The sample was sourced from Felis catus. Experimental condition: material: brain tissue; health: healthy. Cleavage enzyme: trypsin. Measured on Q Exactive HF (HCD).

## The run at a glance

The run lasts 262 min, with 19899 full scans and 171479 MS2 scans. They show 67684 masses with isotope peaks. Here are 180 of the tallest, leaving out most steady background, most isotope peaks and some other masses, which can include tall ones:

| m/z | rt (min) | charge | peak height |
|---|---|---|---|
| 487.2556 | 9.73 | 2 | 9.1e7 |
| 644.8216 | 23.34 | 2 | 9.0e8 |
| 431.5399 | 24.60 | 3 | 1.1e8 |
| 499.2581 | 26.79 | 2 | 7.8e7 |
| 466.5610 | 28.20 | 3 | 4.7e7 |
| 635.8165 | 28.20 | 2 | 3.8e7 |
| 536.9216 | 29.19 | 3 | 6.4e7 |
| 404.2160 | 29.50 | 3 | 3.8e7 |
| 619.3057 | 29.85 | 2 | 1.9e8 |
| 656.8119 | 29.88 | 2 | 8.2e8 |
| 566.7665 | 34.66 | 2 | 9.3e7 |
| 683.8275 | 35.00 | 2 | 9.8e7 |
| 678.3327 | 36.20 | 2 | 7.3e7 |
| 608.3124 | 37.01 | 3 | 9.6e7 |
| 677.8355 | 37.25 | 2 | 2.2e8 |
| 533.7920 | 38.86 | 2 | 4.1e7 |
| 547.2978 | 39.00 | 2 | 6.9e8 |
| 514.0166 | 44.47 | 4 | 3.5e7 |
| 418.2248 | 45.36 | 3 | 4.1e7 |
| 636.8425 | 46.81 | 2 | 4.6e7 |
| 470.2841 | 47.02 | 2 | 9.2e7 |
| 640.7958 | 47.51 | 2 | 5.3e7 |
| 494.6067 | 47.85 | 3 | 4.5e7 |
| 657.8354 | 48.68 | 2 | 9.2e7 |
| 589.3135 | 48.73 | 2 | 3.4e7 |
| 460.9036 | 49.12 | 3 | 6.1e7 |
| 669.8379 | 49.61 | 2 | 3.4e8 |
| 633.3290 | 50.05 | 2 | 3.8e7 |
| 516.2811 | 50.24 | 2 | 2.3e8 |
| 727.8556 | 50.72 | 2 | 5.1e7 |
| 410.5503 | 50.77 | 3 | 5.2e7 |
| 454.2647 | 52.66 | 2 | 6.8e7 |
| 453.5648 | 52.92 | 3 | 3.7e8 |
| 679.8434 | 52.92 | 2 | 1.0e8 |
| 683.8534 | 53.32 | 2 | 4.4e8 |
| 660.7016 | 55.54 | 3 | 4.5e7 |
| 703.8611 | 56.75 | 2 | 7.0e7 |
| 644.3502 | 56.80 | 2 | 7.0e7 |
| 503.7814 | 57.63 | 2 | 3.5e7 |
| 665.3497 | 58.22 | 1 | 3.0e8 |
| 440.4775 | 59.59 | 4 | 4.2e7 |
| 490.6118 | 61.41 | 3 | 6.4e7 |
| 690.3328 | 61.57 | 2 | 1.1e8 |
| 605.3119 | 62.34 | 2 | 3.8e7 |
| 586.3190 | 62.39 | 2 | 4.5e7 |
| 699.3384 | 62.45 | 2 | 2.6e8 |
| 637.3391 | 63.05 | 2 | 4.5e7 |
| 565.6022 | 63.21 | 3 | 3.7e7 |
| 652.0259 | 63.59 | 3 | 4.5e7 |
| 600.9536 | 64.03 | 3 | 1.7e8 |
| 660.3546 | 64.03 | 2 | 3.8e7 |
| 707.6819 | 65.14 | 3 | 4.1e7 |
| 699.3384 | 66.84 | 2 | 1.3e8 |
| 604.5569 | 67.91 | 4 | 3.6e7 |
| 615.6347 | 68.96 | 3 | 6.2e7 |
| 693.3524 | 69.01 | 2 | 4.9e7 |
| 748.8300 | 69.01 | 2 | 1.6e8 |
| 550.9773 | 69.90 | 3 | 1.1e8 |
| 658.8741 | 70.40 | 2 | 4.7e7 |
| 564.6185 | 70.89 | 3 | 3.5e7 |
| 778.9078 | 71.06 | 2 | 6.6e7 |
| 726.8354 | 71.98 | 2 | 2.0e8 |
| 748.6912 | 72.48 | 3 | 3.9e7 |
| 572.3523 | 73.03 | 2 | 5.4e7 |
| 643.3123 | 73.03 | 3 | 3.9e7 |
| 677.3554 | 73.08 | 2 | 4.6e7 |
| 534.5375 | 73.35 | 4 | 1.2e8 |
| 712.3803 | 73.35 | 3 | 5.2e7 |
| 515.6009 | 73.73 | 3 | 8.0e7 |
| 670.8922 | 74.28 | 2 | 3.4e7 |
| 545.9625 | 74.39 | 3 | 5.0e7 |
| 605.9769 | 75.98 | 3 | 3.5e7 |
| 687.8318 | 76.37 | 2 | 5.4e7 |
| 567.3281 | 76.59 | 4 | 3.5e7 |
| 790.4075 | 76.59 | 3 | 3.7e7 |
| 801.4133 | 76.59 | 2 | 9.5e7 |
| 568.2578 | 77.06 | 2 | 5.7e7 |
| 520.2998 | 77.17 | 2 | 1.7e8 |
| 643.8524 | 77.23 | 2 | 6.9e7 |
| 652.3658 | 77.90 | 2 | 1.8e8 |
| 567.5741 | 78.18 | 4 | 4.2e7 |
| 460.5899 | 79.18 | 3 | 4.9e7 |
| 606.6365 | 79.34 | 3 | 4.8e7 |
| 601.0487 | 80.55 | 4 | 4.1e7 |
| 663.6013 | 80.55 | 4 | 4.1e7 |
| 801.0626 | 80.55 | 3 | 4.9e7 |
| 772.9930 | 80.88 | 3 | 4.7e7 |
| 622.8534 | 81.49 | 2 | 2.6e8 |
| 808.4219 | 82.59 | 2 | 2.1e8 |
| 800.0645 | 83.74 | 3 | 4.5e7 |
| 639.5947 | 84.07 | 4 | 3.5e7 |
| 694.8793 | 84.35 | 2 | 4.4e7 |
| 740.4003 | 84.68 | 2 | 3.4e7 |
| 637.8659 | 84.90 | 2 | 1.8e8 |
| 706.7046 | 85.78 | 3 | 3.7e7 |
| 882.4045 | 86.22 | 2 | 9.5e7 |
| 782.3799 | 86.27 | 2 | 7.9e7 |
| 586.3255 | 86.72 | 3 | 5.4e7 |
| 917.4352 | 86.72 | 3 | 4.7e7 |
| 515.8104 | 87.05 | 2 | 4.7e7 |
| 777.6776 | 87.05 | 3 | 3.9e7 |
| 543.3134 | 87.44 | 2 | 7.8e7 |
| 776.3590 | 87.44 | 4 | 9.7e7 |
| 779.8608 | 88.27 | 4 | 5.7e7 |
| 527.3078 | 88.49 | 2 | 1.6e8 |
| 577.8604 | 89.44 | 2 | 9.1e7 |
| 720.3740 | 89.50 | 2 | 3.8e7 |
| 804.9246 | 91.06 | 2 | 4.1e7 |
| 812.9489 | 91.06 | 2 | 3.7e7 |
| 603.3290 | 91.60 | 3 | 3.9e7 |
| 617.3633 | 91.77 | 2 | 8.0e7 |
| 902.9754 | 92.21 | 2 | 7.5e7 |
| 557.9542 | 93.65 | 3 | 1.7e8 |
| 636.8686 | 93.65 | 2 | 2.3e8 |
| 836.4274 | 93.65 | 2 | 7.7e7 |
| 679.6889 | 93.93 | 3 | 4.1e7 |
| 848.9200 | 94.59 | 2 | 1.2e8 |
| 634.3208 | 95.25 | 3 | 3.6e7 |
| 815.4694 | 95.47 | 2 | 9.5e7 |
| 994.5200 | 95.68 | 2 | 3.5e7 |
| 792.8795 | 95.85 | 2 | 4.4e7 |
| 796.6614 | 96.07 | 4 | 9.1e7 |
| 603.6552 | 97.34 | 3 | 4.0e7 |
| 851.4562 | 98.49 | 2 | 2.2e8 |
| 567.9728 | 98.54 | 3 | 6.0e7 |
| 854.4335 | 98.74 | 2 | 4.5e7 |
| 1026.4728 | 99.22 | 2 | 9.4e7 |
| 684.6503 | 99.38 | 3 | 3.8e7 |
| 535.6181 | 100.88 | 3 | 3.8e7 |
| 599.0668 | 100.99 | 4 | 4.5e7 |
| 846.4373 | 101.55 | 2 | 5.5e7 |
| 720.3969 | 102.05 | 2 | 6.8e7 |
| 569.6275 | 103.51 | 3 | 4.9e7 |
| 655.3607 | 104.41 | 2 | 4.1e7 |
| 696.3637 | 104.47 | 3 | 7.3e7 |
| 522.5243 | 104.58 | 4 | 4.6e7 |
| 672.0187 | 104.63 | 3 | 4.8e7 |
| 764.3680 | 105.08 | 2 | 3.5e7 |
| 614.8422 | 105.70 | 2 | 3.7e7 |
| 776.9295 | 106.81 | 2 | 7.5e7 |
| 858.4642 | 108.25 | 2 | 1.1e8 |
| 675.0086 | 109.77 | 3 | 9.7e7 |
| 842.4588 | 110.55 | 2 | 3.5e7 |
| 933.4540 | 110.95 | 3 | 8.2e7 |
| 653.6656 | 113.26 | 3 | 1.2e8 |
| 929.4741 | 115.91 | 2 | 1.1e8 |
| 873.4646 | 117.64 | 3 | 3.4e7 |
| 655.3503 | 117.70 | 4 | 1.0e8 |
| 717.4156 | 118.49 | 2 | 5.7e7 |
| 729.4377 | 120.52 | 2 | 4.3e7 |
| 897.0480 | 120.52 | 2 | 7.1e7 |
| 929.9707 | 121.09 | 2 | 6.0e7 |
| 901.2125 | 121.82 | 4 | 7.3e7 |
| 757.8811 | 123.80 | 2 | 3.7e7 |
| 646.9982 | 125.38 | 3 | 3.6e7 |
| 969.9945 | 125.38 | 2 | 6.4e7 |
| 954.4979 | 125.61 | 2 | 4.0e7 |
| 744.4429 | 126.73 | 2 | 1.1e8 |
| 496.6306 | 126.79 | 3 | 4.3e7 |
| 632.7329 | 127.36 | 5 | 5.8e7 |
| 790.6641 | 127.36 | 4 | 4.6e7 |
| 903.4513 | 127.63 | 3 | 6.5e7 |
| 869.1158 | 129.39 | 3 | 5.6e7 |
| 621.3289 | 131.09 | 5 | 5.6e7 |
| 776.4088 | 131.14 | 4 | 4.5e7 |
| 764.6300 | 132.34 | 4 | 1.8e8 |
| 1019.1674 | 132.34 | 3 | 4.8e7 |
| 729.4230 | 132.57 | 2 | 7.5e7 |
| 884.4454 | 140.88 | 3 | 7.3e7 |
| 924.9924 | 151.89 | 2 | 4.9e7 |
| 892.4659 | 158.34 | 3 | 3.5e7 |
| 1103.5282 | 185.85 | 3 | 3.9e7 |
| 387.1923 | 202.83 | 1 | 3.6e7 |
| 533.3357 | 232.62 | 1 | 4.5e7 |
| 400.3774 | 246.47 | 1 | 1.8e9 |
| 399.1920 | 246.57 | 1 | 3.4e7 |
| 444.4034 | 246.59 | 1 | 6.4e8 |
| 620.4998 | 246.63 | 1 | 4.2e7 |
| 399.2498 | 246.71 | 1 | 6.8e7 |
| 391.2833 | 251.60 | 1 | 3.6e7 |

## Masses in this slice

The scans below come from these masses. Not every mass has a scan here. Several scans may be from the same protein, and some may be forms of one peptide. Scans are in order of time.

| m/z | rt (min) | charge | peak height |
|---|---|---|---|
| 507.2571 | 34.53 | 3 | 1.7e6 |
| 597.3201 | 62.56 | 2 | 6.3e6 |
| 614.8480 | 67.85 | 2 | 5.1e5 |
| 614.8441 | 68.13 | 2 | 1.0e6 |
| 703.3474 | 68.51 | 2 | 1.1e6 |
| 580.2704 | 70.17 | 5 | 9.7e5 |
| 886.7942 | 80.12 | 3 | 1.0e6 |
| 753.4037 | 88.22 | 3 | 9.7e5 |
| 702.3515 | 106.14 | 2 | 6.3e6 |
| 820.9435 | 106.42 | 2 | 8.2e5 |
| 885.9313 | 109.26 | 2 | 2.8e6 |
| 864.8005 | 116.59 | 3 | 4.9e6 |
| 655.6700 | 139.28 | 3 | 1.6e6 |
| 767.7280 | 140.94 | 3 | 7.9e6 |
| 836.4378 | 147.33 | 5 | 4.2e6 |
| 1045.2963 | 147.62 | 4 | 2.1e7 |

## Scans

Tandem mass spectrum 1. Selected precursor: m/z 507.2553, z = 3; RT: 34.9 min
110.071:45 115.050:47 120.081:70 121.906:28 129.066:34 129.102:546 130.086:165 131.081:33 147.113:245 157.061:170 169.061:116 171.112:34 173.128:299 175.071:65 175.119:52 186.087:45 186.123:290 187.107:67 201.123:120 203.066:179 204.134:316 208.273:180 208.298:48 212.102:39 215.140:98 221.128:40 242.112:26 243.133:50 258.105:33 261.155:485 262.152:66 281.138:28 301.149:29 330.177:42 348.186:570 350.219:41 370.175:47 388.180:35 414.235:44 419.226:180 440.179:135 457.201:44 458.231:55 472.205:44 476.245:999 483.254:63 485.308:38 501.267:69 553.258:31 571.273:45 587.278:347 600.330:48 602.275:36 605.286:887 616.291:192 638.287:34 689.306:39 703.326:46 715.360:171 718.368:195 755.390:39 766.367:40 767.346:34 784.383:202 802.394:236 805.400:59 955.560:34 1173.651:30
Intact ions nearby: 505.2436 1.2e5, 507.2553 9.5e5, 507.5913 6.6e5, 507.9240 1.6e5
Peak annotations:
* 147.113 = y1
* 204.134 = y2
* 261.155 = y3
* 131.081 = y3^2
* 348.186 = y4
* 419.226 = y5
* 476.245 = y6
* 605.286 = y7
* 718.368 = y8
* 805.400 = y9
* 203.066 = b2
* 388.180 = b4
* 501.267 = b5
* 616.291 = b6
* 715.360 = b7
* 802.394 = b8
* 129.102 = y1-H2O
* 130.086 = y1-NH3
* 186.123 = y2-H2O
* 187.107 = y2-NH3
* 330.177 = y4-H2O
* 458.231 = y6-H2O
* 587.278 = y7-H2O
* 370.175 = b4-H2O
* 483.254 = b5-H2O
* 784.383 = b8-H2O
* 175.071 = a2
* 115.050 = int GG
* 129.066 = int GA
* 173.128 = int SI-CO
* 201.123 = int SI
* 215.140 = int IE-CO
* 243.133 = int IE
* 258.105 = int EGA
* 301.149 = int DGK
* 414.235 = int DGKI
Proposed sequence: SDGKIDVSIEGASGGK
Assignment confidence: 0.99
Also possible: -

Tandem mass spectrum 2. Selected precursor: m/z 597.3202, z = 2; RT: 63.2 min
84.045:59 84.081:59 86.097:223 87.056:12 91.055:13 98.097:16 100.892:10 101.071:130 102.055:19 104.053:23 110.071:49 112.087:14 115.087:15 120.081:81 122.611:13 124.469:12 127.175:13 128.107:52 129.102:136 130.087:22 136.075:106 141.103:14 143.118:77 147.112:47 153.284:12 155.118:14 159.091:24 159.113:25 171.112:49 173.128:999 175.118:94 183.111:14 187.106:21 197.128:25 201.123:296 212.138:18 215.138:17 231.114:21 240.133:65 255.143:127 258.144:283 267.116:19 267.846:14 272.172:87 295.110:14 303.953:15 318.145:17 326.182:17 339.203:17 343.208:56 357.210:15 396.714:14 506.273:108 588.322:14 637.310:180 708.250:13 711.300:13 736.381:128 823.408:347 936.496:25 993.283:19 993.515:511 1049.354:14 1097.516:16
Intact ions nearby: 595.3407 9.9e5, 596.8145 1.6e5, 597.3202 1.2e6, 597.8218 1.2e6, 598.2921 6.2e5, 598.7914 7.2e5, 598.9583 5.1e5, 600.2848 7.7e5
Peak annotations:
* 175.118 = y1
* 272.172 = y2
* 343.208 = y3
* 506.273 = y4
* 637.310 = y5
* 736.381 = y6
* 823.408 = y7
* 936.496 = y8
* 993.515 = y9
* 201.123 = b2
* 258.144 = b3
* 255.143 = y2-NH3
* 326.182 = y3-NH3
* 183.111 = b2-H2O
* 240.133 = b3-H2O
* 173.128 = a2
* 143.118 = int GL-CO
* 159.113 = int SV-CO
* 171.112 = int GL
* 187.106 = int SV
* 231.114 = int VM
* 267.116 = int MY-CO
* 295.110 = int MY
* 318.145 = int SVM
* 357.210 = int VGLS
* 86.097 = Imm-L/I
* 104.053 = Imm-M
* 112.087 = Imm-R-NH3
* 136.075 = Imm-Y
Proposed sequence: TVGLSVMYAPR
Assignment confidence: 0.99
Also possible: -

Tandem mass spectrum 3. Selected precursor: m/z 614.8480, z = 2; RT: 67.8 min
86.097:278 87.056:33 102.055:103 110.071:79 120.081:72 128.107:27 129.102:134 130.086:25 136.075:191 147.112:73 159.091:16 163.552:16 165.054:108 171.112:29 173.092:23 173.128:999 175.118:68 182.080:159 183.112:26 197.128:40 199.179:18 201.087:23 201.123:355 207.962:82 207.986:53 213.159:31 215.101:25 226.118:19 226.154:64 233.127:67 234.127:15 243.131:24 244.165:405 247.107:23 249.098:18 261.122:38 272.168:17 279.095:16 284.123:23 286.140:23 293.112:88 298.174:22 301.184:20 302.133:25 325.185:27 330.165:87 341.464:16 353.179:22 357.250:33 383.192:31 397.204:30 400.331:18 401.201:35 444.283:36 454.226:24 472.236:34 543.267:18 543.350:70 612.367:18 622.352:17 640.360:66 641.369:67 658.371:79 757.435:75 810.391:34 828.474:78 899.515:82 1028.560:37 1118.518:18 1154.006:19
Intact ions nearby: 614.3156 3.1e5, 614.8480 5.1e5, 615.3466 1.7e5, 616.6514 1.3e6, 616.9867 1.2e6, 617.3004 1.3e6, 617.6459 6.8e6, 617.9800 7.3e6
Peak annotations:
* 147.112 = y1
* 244.165 = y2
* 357.250 = y3
* 444.283 = y4
* 543.350 = y5
* 658.371 = y6
* 757.435 = y7
* 828.474 = y8
* 899.515 = y9
* 1028.560 = y10
* 201.123 = b2
* 330.165 = b3
* 401.201 = b4
* 472.236 = b5
* 129.102 = y1-H2O
* 130.086 = y1-NH3
* 226.154 = y2-H2O
* 640.360 = y6-H2O
* 183.112 = b2-H2O
* 383.192 = b4-H2O
* 454.226 = b5-H2O
* 173.128 = a2
* 171.112 = int AV
* 173.092 = int EA-CO
* 201.087 = int EA
* 215.101 = int VD
* 243.131 = int LE
* 284.123 = int DVS-H2O
* 286.140 = int AVD
* 298.174 = int SLP
* 302.133 = int DVS
* 86.097 = Imm-L/I
* 102.055 = Imm-E
Proposed sequence: SLEAAVDVSLPK
Assignment confidence: 0.99
Also possible: -

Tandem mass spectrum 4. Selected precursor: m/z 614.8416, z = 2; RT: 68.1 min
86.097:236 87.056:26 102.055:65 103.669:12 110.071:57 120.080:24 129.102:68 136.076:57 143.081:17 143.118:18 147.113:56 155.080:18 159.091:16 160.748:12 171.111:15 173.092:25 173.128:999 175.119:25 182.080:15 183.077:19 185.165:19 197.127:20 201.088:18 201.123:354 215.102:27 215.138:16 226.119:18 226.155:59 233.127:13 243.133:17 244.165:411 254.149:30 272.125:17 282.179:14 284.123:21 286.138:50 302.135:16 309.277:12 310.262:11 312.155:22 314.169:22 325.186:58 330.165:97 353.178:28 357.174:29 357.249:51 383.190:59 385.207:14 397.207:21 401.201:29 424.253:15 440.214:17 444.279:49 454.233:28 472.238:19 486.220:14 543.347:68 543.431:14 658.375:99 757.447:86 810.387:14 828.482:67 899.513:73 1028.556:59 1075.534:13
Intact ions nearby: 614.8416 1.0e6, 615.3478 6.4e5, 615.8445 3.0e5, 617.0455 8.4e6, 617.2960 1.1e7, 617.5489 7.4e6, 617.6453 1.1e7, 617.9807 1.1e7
Same precursor as scan 3 and at about the same time. Shared peaks include that scan's y3, y4, y5, y6, y7, y8, y9 and y10.
Peak annotations:
* 147.113 = y1
* 244.165 = y2
* 357.249 = y3
* 444.279 = y4
* 543.347 = y5
* 658.375 = y6
* 757.447 = y7
* 828.482 = y8
* 899.513 = y9
* 1028.556 = y10
* 201.123 = b2
* 330.165 = b3
* 401.201 = b4
* 472.238 = b5
* 129.102 = y1-H2O
* 226.155 = y2-H2O
* 312.155 = b3-H2O
* 383.190 = b4-H2O
* 454.233 = b5-H2O
* 173.128 = a2
* 143.081 = int AA
* 143.118 = int AV-CO
* 171.111 = int AV
* 173.092 = int EA-CO
* 183.077 = int EA-H2O
* 201.088 = int EA
* 215.102 = int VD
* 215.138 = int LE-CO
* 243.133 = int LE
* 272.125 = int EAA
* 284.123 = int DVS-H2O
* 286.138 = int AVD
* 302.135 = int DVS
* 314.169 = int LEA
* 357.174 = int AAVD
* 385.207 = int LEAA
* 86.097 = Imm-L/I
* 102.055 = Imm-E
Proposed sequence: SLEAAVDVSLPK
Assignment confidence: 0.99
Also possible: -

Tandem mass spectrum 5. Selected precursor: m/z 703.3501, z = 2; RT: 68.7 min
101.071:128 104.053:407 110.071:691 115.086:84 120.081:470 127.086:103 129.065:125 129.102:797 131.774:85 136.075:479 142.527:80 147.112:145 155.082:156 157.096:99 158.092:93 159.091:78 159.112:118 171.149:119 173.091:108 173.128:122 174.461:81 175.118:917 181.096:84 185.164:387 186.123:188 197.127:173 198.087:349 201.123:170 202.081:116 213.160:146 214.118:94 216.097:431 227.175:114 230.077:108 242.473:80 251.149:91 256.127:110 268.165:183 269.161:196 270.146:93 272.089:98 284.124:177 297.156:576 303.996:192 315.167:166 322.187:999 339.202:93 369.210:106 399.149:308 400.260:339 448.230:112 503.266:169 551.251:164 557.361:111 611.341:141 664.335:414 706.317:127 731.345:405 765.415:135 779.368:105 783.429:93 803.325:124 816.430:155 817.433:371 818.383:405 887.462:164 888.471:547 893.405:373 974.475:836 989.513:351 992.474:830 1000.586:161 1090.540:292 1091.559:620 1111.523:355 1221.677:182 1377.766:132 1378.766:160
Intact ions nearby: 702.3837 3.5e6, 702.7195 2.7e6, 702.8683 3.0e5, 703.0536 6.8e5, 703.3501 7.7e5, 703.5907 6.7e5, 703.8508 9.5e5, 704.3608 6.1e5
Peak annotations:
* 175.118 = y1
* 322.187 = y2
* 551.251 = y5
* 664.335 = y6
* 779.368 = y7
* 893.405 = y8
* 992.474 = y9
* 1091.559 = y10
* 129.065 = b2
* 216.097 = b3
* 315.167 = b4
* 158.092 = y1-NH3
* 974.475 = y9-H2O
* 198.087 = b3-H2O
* 297.156 = b4-H2O
* 101.071 = a2
* 230.077 = int GGD
* 120.081 = Imm-F
Proposed sequence: GASVVVNDLGGDFR
Assignment confidence: 0.99
Also possible: -

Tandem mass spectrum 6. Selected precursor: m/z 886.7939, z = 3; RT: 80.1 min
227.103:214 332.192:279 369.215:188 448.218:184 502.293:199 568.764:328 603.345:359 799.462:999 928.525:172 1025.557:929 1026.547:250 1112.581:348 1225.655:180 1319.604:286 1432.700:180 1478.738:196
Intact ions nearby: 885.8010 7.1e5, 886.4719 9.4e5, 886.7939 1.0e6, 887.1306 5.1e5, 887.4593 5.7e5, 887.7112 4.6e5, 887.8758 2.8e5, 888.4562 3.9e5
Peak annotations:
* 332.192 = y3
* 502.293 = y5
* 603.345 = y6
* 799.462 = y8
* 928.525 = y9
* 1025.557 = y10
* 1112.581 = y11
* 1225.655 = y12
* 1319.604 = b13
* 1432.700 = b14
* 448.218 = b9-H2O^2
* 227.103 = int PE
Proposed sequence: SLRDEGPSAASTFIISPEPVTAVGQK at M+1
Assignment confidence: 0.90
Also possible: -

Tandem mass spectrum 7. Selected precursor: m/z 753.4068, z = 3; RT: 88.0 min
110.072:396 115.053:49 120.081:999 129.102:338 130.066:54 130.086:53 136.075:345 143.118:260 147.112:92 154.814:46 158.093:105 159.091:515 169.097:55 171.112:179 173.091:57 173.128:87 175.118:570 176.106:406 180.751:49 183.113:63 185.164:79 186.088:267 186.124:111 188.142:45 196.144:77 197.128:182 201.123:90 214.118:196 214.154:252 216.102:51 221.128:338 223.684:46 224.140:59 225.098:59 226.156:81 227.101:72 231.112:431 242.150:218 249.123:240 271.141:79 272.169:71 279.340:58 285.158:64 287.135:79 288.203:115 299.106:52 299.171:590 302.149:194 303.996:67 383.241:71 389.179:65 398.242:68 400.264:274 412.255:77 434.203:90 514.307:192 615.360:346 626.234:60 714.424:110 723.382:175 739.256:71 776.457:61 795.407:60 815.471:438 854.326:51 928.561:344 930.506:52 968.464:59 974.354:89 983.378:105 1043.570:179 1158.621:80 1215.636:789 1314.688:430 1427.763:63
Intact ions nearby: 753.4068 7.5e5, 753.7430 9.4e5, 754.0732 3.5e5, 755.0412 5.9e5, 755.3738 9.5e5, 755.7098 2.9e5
Peak annotations:
* 175.118 = y1
* 400.264 = y3
* 514.307 = y4
* 615.360 = y5
* 714.424 = y6
* 815.471 = y7
* 928.561 = y8
* 1158.621 = y10
* 1314.688 = y12
* 1427.763 = y13
* 249.123 = b2
* 434.203 = b4
* 1043.570 = b10
* 1215.636 = b12
* 158.093 = y1-NH3
* 383.241 = y3-NH3
* 231.112 = b2-H2O
* 302.149 = b3-H2O
* 221.128 = a2
* 143.118 = int GI-CO
* 171.112 = int GI
* 173.091 = int TA
* 173.128 = int TV-CO
* 183.113 = int TV-H2O
* 186.088 = int AN
* 186.124 = int NV-CO
* 201.123 = int TV
* 214.118 = int NV
* 214.154 = int IQ-CO
* 226.156 = int PK
* 242.150 = int IQ
* 271.141 = int NVG
* 285.158 = int ANV
* 287.135 = int TAN
* 299.171 = int GIQ
* 398.242 = int VGIQ
* 412.255 = int GIQI
* 120.081 = Imm-F
Proposed sequence: FTANVGIQIVGDDLTVTNPKR
Assignment confidence: 0.99
Also possible: -

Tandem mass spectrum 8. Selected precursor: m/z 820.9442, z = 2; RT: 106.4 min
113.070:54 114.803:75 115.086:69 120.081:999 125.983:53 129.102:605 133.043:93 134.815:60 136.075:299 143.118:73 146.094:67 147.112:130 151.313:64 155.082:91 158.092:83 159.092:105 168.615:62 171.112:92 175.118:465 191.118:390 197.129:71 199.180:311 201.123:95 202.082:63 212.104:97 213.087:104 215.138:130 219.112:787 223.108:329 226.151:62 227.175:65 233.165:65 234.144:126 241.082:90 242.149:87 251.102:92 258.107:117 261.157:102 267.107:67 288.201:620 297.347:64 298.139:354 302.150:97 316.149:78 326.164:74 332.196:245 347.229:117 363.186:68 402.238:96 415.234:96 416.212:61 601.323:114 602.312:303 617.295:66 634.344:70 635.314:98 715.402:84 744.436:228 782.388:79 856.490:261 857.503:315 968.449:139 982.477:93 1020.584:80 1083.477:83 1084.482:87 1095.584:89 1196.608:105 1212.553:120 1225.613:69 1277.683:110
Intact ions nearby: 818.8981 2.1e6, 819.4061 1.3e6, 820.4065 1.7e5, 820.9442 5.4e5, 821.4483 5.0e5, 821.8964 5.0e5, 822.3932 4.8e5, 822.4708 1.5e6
Peak annotations:
* 147.112 = y1
* 234.144 = y2
* 347.229 = y3
* 634.344 = y6
* 982.477 = y9
* 1196.608 = y11
* 219.112 = b2
* 332.196 = b3
* 129.102 = y1-H2O
* 191.118 = a2
* 416.212 = int TLNS
* 120.081 = Imm-F
Proposed sequence: AFIITLNSFGTELSK
Assignment confidence: 0.99
Also possible: -

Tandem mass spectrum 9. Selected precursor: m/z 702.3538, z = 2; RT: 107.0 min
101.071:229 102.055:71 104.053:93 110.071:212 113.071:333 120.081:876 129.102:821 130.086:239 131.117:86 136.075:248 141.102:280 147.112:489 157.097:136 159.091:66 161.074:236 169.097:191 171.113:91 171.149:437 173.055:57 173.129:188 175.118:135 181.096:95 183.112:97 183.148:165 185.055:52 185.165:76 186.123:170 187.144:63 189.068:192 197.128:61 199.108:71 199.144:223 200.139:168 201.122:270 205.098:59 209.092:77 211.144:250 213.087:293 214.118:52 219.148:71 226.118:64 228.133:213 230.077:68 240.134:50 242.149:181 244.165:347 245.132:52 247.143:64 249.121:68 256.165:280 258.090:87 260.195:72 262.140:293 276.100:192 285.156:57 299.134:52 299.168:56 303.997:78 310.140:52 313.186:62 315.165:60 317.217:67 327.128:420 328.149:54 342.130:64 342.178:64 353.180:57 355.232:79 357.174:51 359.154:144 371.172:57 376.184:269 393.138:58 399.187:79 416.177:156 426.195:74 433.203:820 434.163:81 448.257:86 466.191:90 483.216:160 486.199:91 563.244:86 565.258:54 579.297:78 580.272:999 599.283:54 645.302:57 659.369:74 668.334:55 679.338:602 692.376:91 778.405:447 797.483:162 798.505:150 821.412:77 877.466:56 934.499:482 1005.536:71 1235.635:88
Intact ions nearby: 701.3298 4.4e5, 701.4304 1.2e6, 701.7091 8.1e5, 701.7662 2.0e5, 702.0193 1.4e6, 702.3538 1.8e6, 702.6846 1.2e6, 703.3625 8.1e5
Peak annotations:
* 147.112 = y1
* 260.195 = y2
* 317.217 = y3
* 448.257 = y4
* 579.297 = y5
* 692.376 = y6
* 821.412 = y7
* 934.499 = y8
* 1005.536 = y9
* 1235.635 = y11
* 169.097 = b2
* 399.187 = b4
* 129.102 = y1-H2O
* 130.086 = y1-NH3
* 141.102 = a2
* 242.149 = a3
* 102.055 = Imm-E
* 104.053 = Imm-M
Proposed sequence: APTEALEIMMGLK
Assignment confidence: 0.90
Also possible: -
Apparently also in the isolation window: GMSLNLEPDNVGVVVFGNDK, 3+, precursor 702.02. Ions: b2 189.068, y2 262.140, b3 276.100, y3 376.184, y4 433.203, y5 580.272, y6 679.338, y7 778.405

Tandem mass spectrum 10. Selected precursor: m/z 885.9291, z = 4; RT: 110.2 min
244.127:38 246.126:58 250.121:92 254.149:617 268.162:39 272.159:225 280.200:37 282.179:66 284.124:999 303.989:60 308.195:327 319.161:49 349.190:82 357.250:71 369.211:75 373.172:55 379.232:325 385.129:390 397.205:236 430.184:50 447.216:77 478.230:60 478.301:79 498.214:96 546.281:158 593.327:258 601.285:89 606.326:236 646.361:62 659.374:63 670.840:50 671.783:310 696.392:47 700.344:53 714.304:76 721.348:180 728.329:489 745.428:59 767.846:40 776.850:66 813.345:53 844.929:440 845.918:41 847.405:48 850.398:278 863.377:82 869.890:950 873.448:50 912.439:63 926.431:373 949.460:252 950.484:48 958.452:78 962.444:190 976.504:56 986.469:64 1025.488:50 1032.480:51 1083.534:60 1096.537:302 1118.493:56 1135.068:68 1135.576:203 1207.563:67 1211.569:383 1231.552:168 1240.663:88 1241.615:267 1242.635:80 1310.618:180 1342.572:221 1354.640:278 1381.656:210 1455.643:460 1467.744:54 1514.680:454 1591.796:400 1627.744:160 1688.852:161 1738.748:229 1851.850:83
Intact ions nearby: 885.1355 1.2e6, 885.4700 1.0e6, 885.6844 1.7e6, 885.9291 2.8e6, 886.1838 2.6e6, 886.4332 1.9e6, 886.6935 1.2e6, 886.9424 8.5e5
Peak annotations: no ion series assigned
Proposed sequence: unassigned

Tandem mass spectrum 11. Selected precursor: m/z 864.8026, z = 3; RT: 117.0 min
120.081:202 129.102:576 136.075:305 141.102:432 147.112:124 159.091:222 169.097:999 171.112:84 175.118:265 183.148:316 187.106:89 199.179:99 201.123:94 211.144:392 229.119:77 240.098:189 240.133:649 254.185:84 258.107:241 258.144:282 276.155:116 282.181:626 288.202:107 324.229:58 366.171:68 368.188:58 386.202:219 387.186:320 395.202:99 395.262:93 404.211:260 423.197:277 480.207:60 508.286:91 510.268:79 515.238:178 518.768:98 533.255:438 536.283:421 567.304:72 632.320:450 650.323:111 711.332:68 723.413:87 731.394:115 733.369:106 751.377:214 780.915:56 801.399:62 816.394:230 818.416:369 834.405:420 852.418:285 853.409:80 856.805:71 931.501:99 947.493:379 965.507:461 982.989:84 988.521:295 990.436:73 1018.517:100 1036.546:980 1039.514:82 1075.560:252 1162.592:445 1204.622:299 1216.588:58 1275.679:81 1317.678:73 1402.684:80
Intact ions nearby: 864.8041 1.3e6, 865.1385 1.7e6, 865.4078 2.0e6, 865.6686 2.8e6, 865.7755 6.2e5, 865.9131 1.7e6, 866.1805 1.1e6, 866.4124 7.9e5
Peak annotations:
* 147.112 = y1
* 276.155 = y2
* 404.211 = y3
* 533.255 = y4
* 632.320 = y5
* 731.394 = y6
* 818.416 = y7
* 931.501 = y8
* 988.521 = y9
* 1075.560 = y10
* 1162.592 = y11
* 1275.679 = y12
* 171.112 = b2
* 423.197 = b4
* 536.283 = b5
* 650.323 = b6
* 751.377 = b7
* 852.418 = b8
* 965.507 = b9
* 1036.546 = b10
* 518.768 = b10^2
* 567.304 = b11^2
* 1204.622 = b12
* 129.102 = y1-H2O
* 386.202 = y3-H2O
* 387.186 = y3-NH3
* 515.238 = y4-H2O
* 801.399 = y7-NH3
* 733.369 = b7-H2O
* 834.405 = b8-H2O
* 947.493 = b9-H2O
* 1018.517 = b10-H2O
* 510.268 = b10-NH3^2
* 258.144 = a3
* 395.202 = a4
* 508.286 = a5
* 141.102 = int AP-CO
* 169.097 = int AP
* 187.106 = int SV
* 201.123 = int IS
* 229.119 = int VE
* 240.098 = int EQ-H2O
* 240.133 = int APA
* 258.107 = int EQ
* 282.181 = int IAP
* 395.262 = int PALI
Proposed sequence: AVDHINTTIAPALISSGLSVVEQEK
Assignment confidence: 0.99
Also possible: -

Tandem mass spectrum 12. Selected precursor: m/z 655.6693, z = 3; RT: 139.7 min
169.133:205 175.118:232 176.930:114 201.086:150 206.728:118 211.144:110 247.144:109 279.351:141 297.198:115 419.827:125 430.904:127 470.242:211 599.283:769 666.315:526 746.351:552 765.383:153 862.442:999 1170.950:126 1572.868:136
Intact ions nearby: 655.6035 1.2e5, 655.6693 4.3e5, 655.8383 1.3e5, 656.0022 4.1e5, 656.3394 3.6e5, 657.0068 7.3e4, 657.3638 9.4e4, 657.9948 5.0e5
Peak annotations:
* 175.118 = y1
* 666.315 = y6
* 765.383 = y7
* 862.442 = y8
* 211.144 = b2
* 470.242 = b4
* 599.283 = b5
* 746.351 = b6
* 201.086 = int AE
Proposed sequence: (+26.02)-LAMQEFMILPVGAESFR
Assignment confidence: 0.90
Also possible: -

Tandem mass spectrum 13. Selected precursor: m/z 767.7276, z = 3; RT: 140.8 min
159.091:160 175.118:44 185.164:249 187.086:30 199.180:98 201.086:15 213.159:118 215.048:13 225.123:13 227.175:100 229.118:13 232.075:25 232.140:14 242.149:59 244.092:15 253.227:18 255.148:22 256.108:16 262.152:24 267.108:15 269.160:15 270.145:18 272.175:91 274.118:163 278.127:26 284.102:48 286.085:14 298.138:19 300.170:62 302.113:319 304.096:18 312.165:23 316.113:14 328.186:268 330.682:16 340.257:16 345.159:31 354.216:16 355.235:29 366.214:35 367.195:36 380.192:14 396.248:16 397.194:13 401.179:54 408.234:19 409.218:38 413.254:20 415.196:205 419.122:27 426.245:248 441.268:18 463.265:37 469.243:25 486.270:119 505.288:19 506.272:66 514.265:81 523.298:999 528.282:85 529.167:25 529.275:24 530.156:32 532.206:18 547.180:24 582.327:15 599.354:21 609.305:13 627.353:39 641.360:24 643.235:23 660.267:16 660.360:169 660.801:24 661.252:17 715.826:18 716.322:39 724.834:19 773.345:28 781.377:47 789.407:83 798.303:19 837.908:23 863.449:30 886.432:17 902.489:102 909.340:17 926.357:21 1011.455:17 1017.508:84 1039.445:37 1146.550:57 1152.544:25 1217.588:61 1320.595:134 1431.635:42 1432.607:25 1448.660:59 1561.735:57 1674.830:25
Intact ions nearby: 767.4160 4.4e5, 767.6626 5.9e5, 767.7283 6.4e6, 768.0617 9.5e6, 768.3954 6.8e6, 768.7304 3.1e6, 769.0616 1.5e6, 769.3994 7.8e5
Peak annotations:
* 175.118 = y1
* 232.140 = y2
* 426.245 = y4
* 523.298 = y5
* 262.152 = y5^2
* 660.360 = y6
* 330.682 = y6^2
* 789.407 = y7
* 902.489 = y8
* 1017.508 = y9
* 1146.550 = y10
* 1217.588 = y11
* 609.305 = y11^2
* 1320.595 = y12
* 660.801 = y12^2
* 1448.660 = y13
* 724.834 = y13^2
* 1561.735 = y14
* 781.377 = y14^2
* 1674.830 = y15
* 837.908 = y15^2
* 213.159 = b2
* 328.186 = b3
* 514.265 = b4
* 627.353 = b5
* 312.165 = y3-NH3
* 408.234 = y4-H2O
* 409.218 = y4-NH3
* 506.272 = y5-NH3
* 1431.635 = y13-NH3
* 715.826 = y13-H2O^2
* 716.322 = y13-NH3^2
* 185.164 = a2
* 486.270 = a4
* 599.354 = a5
* 199.180 = int II-CO
* 201.086 = int AE
* 227.175 = int II
* 229.118 = int DI
* 232.075 = int QC
* 242.149 = int LQ
* 267.108 = int EH
* 272.175 = int WI-CO
* 274.118 = int DW-CO
* 286.085 = int CAE-H2O
* 300.170 = int WI
* 302.113 = int DW
* 304.096 = int CAE
* 316.113 = int AED
* 340.257 = int IIL
* 345.159 = int LQC
* 355.235 = int ILQ
* 380.192 = int IEH
* 401.179 = int VDW
* 413.254 = int WII
* 415.196 = int DWI
* 419.122 = int CAED
* 528.282 = int DWII
* 159.091 = Imm-W
Proposed sequence: LVDWIILQCAEDIEHPPPGR
Assignment confidence: 0.99
Also possible: -

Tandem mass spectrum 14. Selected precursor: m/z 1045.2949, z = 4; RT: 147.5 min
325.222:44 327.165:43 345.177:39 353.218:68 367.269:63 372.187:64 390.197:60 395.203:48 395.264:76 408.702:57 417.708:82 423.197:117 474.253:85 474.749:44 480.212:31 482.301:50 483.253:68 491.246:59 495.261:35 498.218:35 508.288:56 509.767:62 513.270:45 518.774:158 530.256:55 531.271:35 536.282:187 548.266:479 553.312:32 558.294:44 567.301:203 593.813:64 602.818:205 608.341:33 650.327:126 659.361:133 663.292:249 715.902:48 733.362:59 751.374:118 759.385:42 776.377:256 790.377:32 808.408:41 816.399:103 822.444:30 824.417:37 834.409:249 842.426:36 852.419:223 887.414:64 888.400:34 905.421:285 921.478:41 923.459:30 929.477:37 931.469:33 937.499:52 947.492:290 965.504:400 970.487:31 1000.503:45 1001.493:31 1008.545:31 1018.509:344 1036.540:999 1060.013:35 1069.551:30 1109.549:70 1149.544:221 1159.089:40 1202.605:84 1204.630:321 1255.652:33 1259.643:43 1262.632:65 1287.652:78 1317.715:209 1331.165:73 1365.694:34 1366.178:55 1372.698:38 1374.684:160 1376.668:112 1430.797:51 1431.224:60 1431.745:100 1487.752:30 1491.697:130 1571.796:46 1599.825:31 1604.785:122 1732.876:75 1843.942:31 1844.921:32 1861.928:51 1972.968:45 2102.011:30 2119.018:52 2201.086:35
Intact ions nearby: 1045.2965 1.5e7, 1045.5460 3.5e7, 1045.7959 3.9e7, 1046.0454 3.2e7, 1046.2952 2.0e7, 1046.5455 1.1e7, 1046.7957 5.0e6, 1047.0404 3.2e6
Relative to scan 11, this peptide measures about 1585.76 Da heavier. Shared peaks include scan 11's b6, b7, b8, b9, b10, b10^2, b11^2 and b12. Shifted by that mass: that scan's y1 to 1732.876 (y15 here), y2 to 1861.928 (y16 here), y4 to 2119.018 (y18 here).
Peak annotations:
* 390.197 = y3
* 491.246 = y4
* 548.266 = y5
* 663.292 = y6
* 776.377 = y7
* 905.421 = y8
* 1018.509 = y9
* 1149.544 = y10
* 1262.632 = y11
* 1376.668 = y12
* 1491.697 = y13
* 1604.785 = y14
* 1732.876 = y15
* 1861.928 = y16
* 931.469 = y16^2
* 2119.018 = y18
* 1060.013 = y18^2
* 1109.549 = y19^2
* 1159.089 = y20^2
* 1202.605 = y21^2
* 1287.652 = y23^2
* 1331.165 = y24^2
* 1374.684 = y25^2
* 1431.224 = y26^2
* 423.197 = b4
* 536.282 = b5
* 650.327 = b6
* 751.374 = b7
* 852.419 = b8
* 965.504 = b9
* 483.253 = b9^2
* 1036.540 = b10
* 518.774 = b10^2
* 567.301 = b11^2
* 1204.630 = b12
* 602.818 = b12^2
* 1317.715 = b13
* 659.361 = b13^2
* 1430.797 = b14
* 715.902 = b14^2
* 372.187 = y3-H2O
* 530.256 = y5-H2O
* 887.414 = y8-H2O
* 888.400 = y8-NH3
* 1366.178 = y25-NH3^2
* 733.362 = b7-H2O
* 834.409 = b8-H2O
* 417.708 = b8-H2O^2
* 947.492 = b9-H2O
* 474.253 = b9-H2O^2
* 509.767 = b10-H2O^2
* 558.294 = b11-H2O^2
* 593.813 = b12-H2O^2
* 822.444 = b17-H2O^2
* 395.203 = a4
* 508.288 = a5
* 1008.545 = a10
* 345.177 = int ISSG
* 353.218 = int IAPA
* 395.264 = int PALI
Proposed sequence: AVDHINTTIAPALISSGLSVVEQEKLDNLMLELDGTENK
Assignment confidence: 0.99
Also possible: -

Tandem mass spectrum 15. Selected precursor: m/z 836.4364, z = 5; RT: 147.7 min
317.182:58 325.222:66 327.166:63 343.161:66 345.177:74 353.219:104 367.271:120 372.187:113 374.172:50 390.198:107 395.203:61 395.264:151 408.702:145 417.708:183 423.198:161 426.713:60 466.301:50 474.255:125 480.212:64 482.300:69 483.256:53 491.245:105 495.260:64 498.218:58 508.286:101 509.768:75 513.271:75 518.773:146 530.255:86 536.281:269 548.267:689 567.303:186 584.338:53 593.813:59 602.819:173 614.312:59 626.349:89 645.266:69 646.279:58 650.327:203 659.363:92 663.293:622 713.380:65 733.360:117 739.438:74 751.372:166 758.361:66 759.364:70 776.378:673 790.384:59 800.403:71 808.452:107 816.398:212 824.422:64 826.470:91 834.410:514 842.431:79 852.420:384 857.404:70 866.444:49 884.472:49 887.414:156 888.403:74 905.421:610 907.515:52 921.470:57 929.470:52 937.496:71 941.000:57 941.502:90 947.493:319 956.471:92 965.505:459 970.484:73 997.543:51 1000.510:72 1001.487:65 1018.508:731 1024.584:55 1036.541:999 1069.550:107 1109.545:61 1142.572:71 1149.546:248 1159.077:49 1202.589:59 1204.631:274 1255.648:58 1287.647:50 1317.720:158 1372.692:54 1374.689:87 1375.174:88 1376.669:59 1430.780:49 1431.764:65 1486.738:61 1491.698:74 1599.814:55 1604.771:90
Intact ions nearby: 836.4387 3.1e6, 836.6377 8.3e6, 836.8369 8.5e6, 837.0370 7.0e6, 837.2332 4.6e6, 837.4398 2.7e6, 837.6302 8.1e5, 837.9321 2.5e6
Same neutral mass as scan 14, in a different charge state and at about the same time. The peaks in common include that scan's y12, y13, y14, y19^2, y20^2, y21^2, y23^2 and y25^2.
Peak annotations:
* 390.198 = y3
* 491.245 = y4
* 548.267 = y5
* 663.293 = y6
* 776.378 = y7
* 905.421 = y8
* 1018.508 = y9
* 1149.546 = y10
* 1376.669 = y12
* 1491.698 = y13
* 1604.771 = y14
* 1109.545 = y19^2
* 1159.077 = y20^2
* 1202.589 = y21^2
* 1287.647 = y23^2
* 1374.689 = y25^2
* 423.198 = b4
* 536.281 = b5
* 650.327 = b6
* 751.372 = b7
* 852.420 = b8
* 426.713 = b8^2
* 965.505 = b9
* 483.256 = b9^2
* 1036.541 = b10
* 518.773 = b10^2
* 567.303 = b11^2
* 1204.631 = b12
* 602.819 = b12^2
* 1317.720 = b13
* 659.363 = b13^2
* 372.187 = y3-H2O
* 530.255 = y5-H2O
* 758.361 = y7-H2O
* 887.414 = y8-H2O
* 1001.487 = y9-NH3
* 733.360 = b7-H2O
* 834.410 = b8-H2O
* 417.708 = b8-H2O^2
* 947.493 = b9-H2O
* 474.255 = b9-H2O^2
* 509.768 = b10-H2O^2
* 593.813 = b12-H2O^2
* 395.203 = a4
* 508.286 = a5
* 824.422 = a8
* 343.161 = int LDN
* 345.177 = int ISSG
* 353.219 = int IAPA
* 374.172 = int MLE
* 395.264 = int PALI
* 482.300 = int PALIS
Proposed sequence: AVDHINTTIAPALISSGLSVVEQEKLDNLMLELDGTENK
Assignment confidence: 0.99
Also possible: -

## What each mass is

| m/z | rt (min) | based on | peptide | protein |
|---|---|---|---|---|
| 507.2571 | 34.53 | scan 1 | SDGKIDVSIEGASGGK | DLD |
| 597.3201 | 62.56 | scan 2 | TVGLSVMYAPR | MAG |
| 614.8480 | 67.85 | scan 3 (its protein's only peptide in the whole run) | SLEAAVDVSLPK | ALPK3 (rests on one peptide) |
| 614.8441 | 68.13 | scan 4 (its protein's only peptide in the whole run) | SLEAAVDVSLPK | ALPK3 (rests on one peptide) |
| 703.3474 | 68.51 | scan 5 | GASVVVNDLGGDFR | HSD17B4 |
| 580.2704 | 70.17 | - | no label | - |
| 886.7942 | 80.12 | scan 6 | SLRDEGPSAASTFIISPEPVTAVGQK at M+1 | MAP4 |
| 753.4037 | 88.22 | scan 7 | FTANVGIQIVGDDLTVTNPKR | ENO2 |
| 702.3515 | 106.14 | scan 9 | APTEALEIMMGLK | MAP4 |
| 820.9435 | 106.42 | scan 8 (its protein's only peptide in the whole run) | AFIITLNSFGTELSK | ATP6V0D2 (rests on one peptide) |
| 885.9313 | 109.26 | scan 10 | no label | - |
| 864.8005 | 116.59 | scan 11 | AVDHINTTIAPALISSGLSVVEQEK | ENO2 |
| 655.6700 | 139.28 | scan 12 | (+26.02)-LAMQEFMILPVGAESFR | ENO2 |
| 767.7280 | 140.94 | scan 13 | LVDWIILQCAEDIEHPPPGR | TAGLN3 |
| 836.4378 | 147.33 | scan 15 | AVDHINTTIAPALISSGLSVVEQEKLDNLMLELDGTENK | ENO2 |
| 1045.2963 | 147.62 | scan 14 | AVDHINTTIAPALISSGLSVVEQEKLDNLMLELDGTENK | ENO2 |

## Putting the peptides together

- Scans 6 and 9: 2 peptides of Microtubule-associated protein (MAP4, A0ABI8AQJ9). These scans cover residues 237-249 and 592-617 of its 2258 residues.
- Scans 7, 11, 12, 14 and 15: 4 peptides of phosphopyruvate hydratase (ENO2, A0ABI7YLD6). These scans cover residues 98-136, 196-212 and 340-360 of its 467 residues.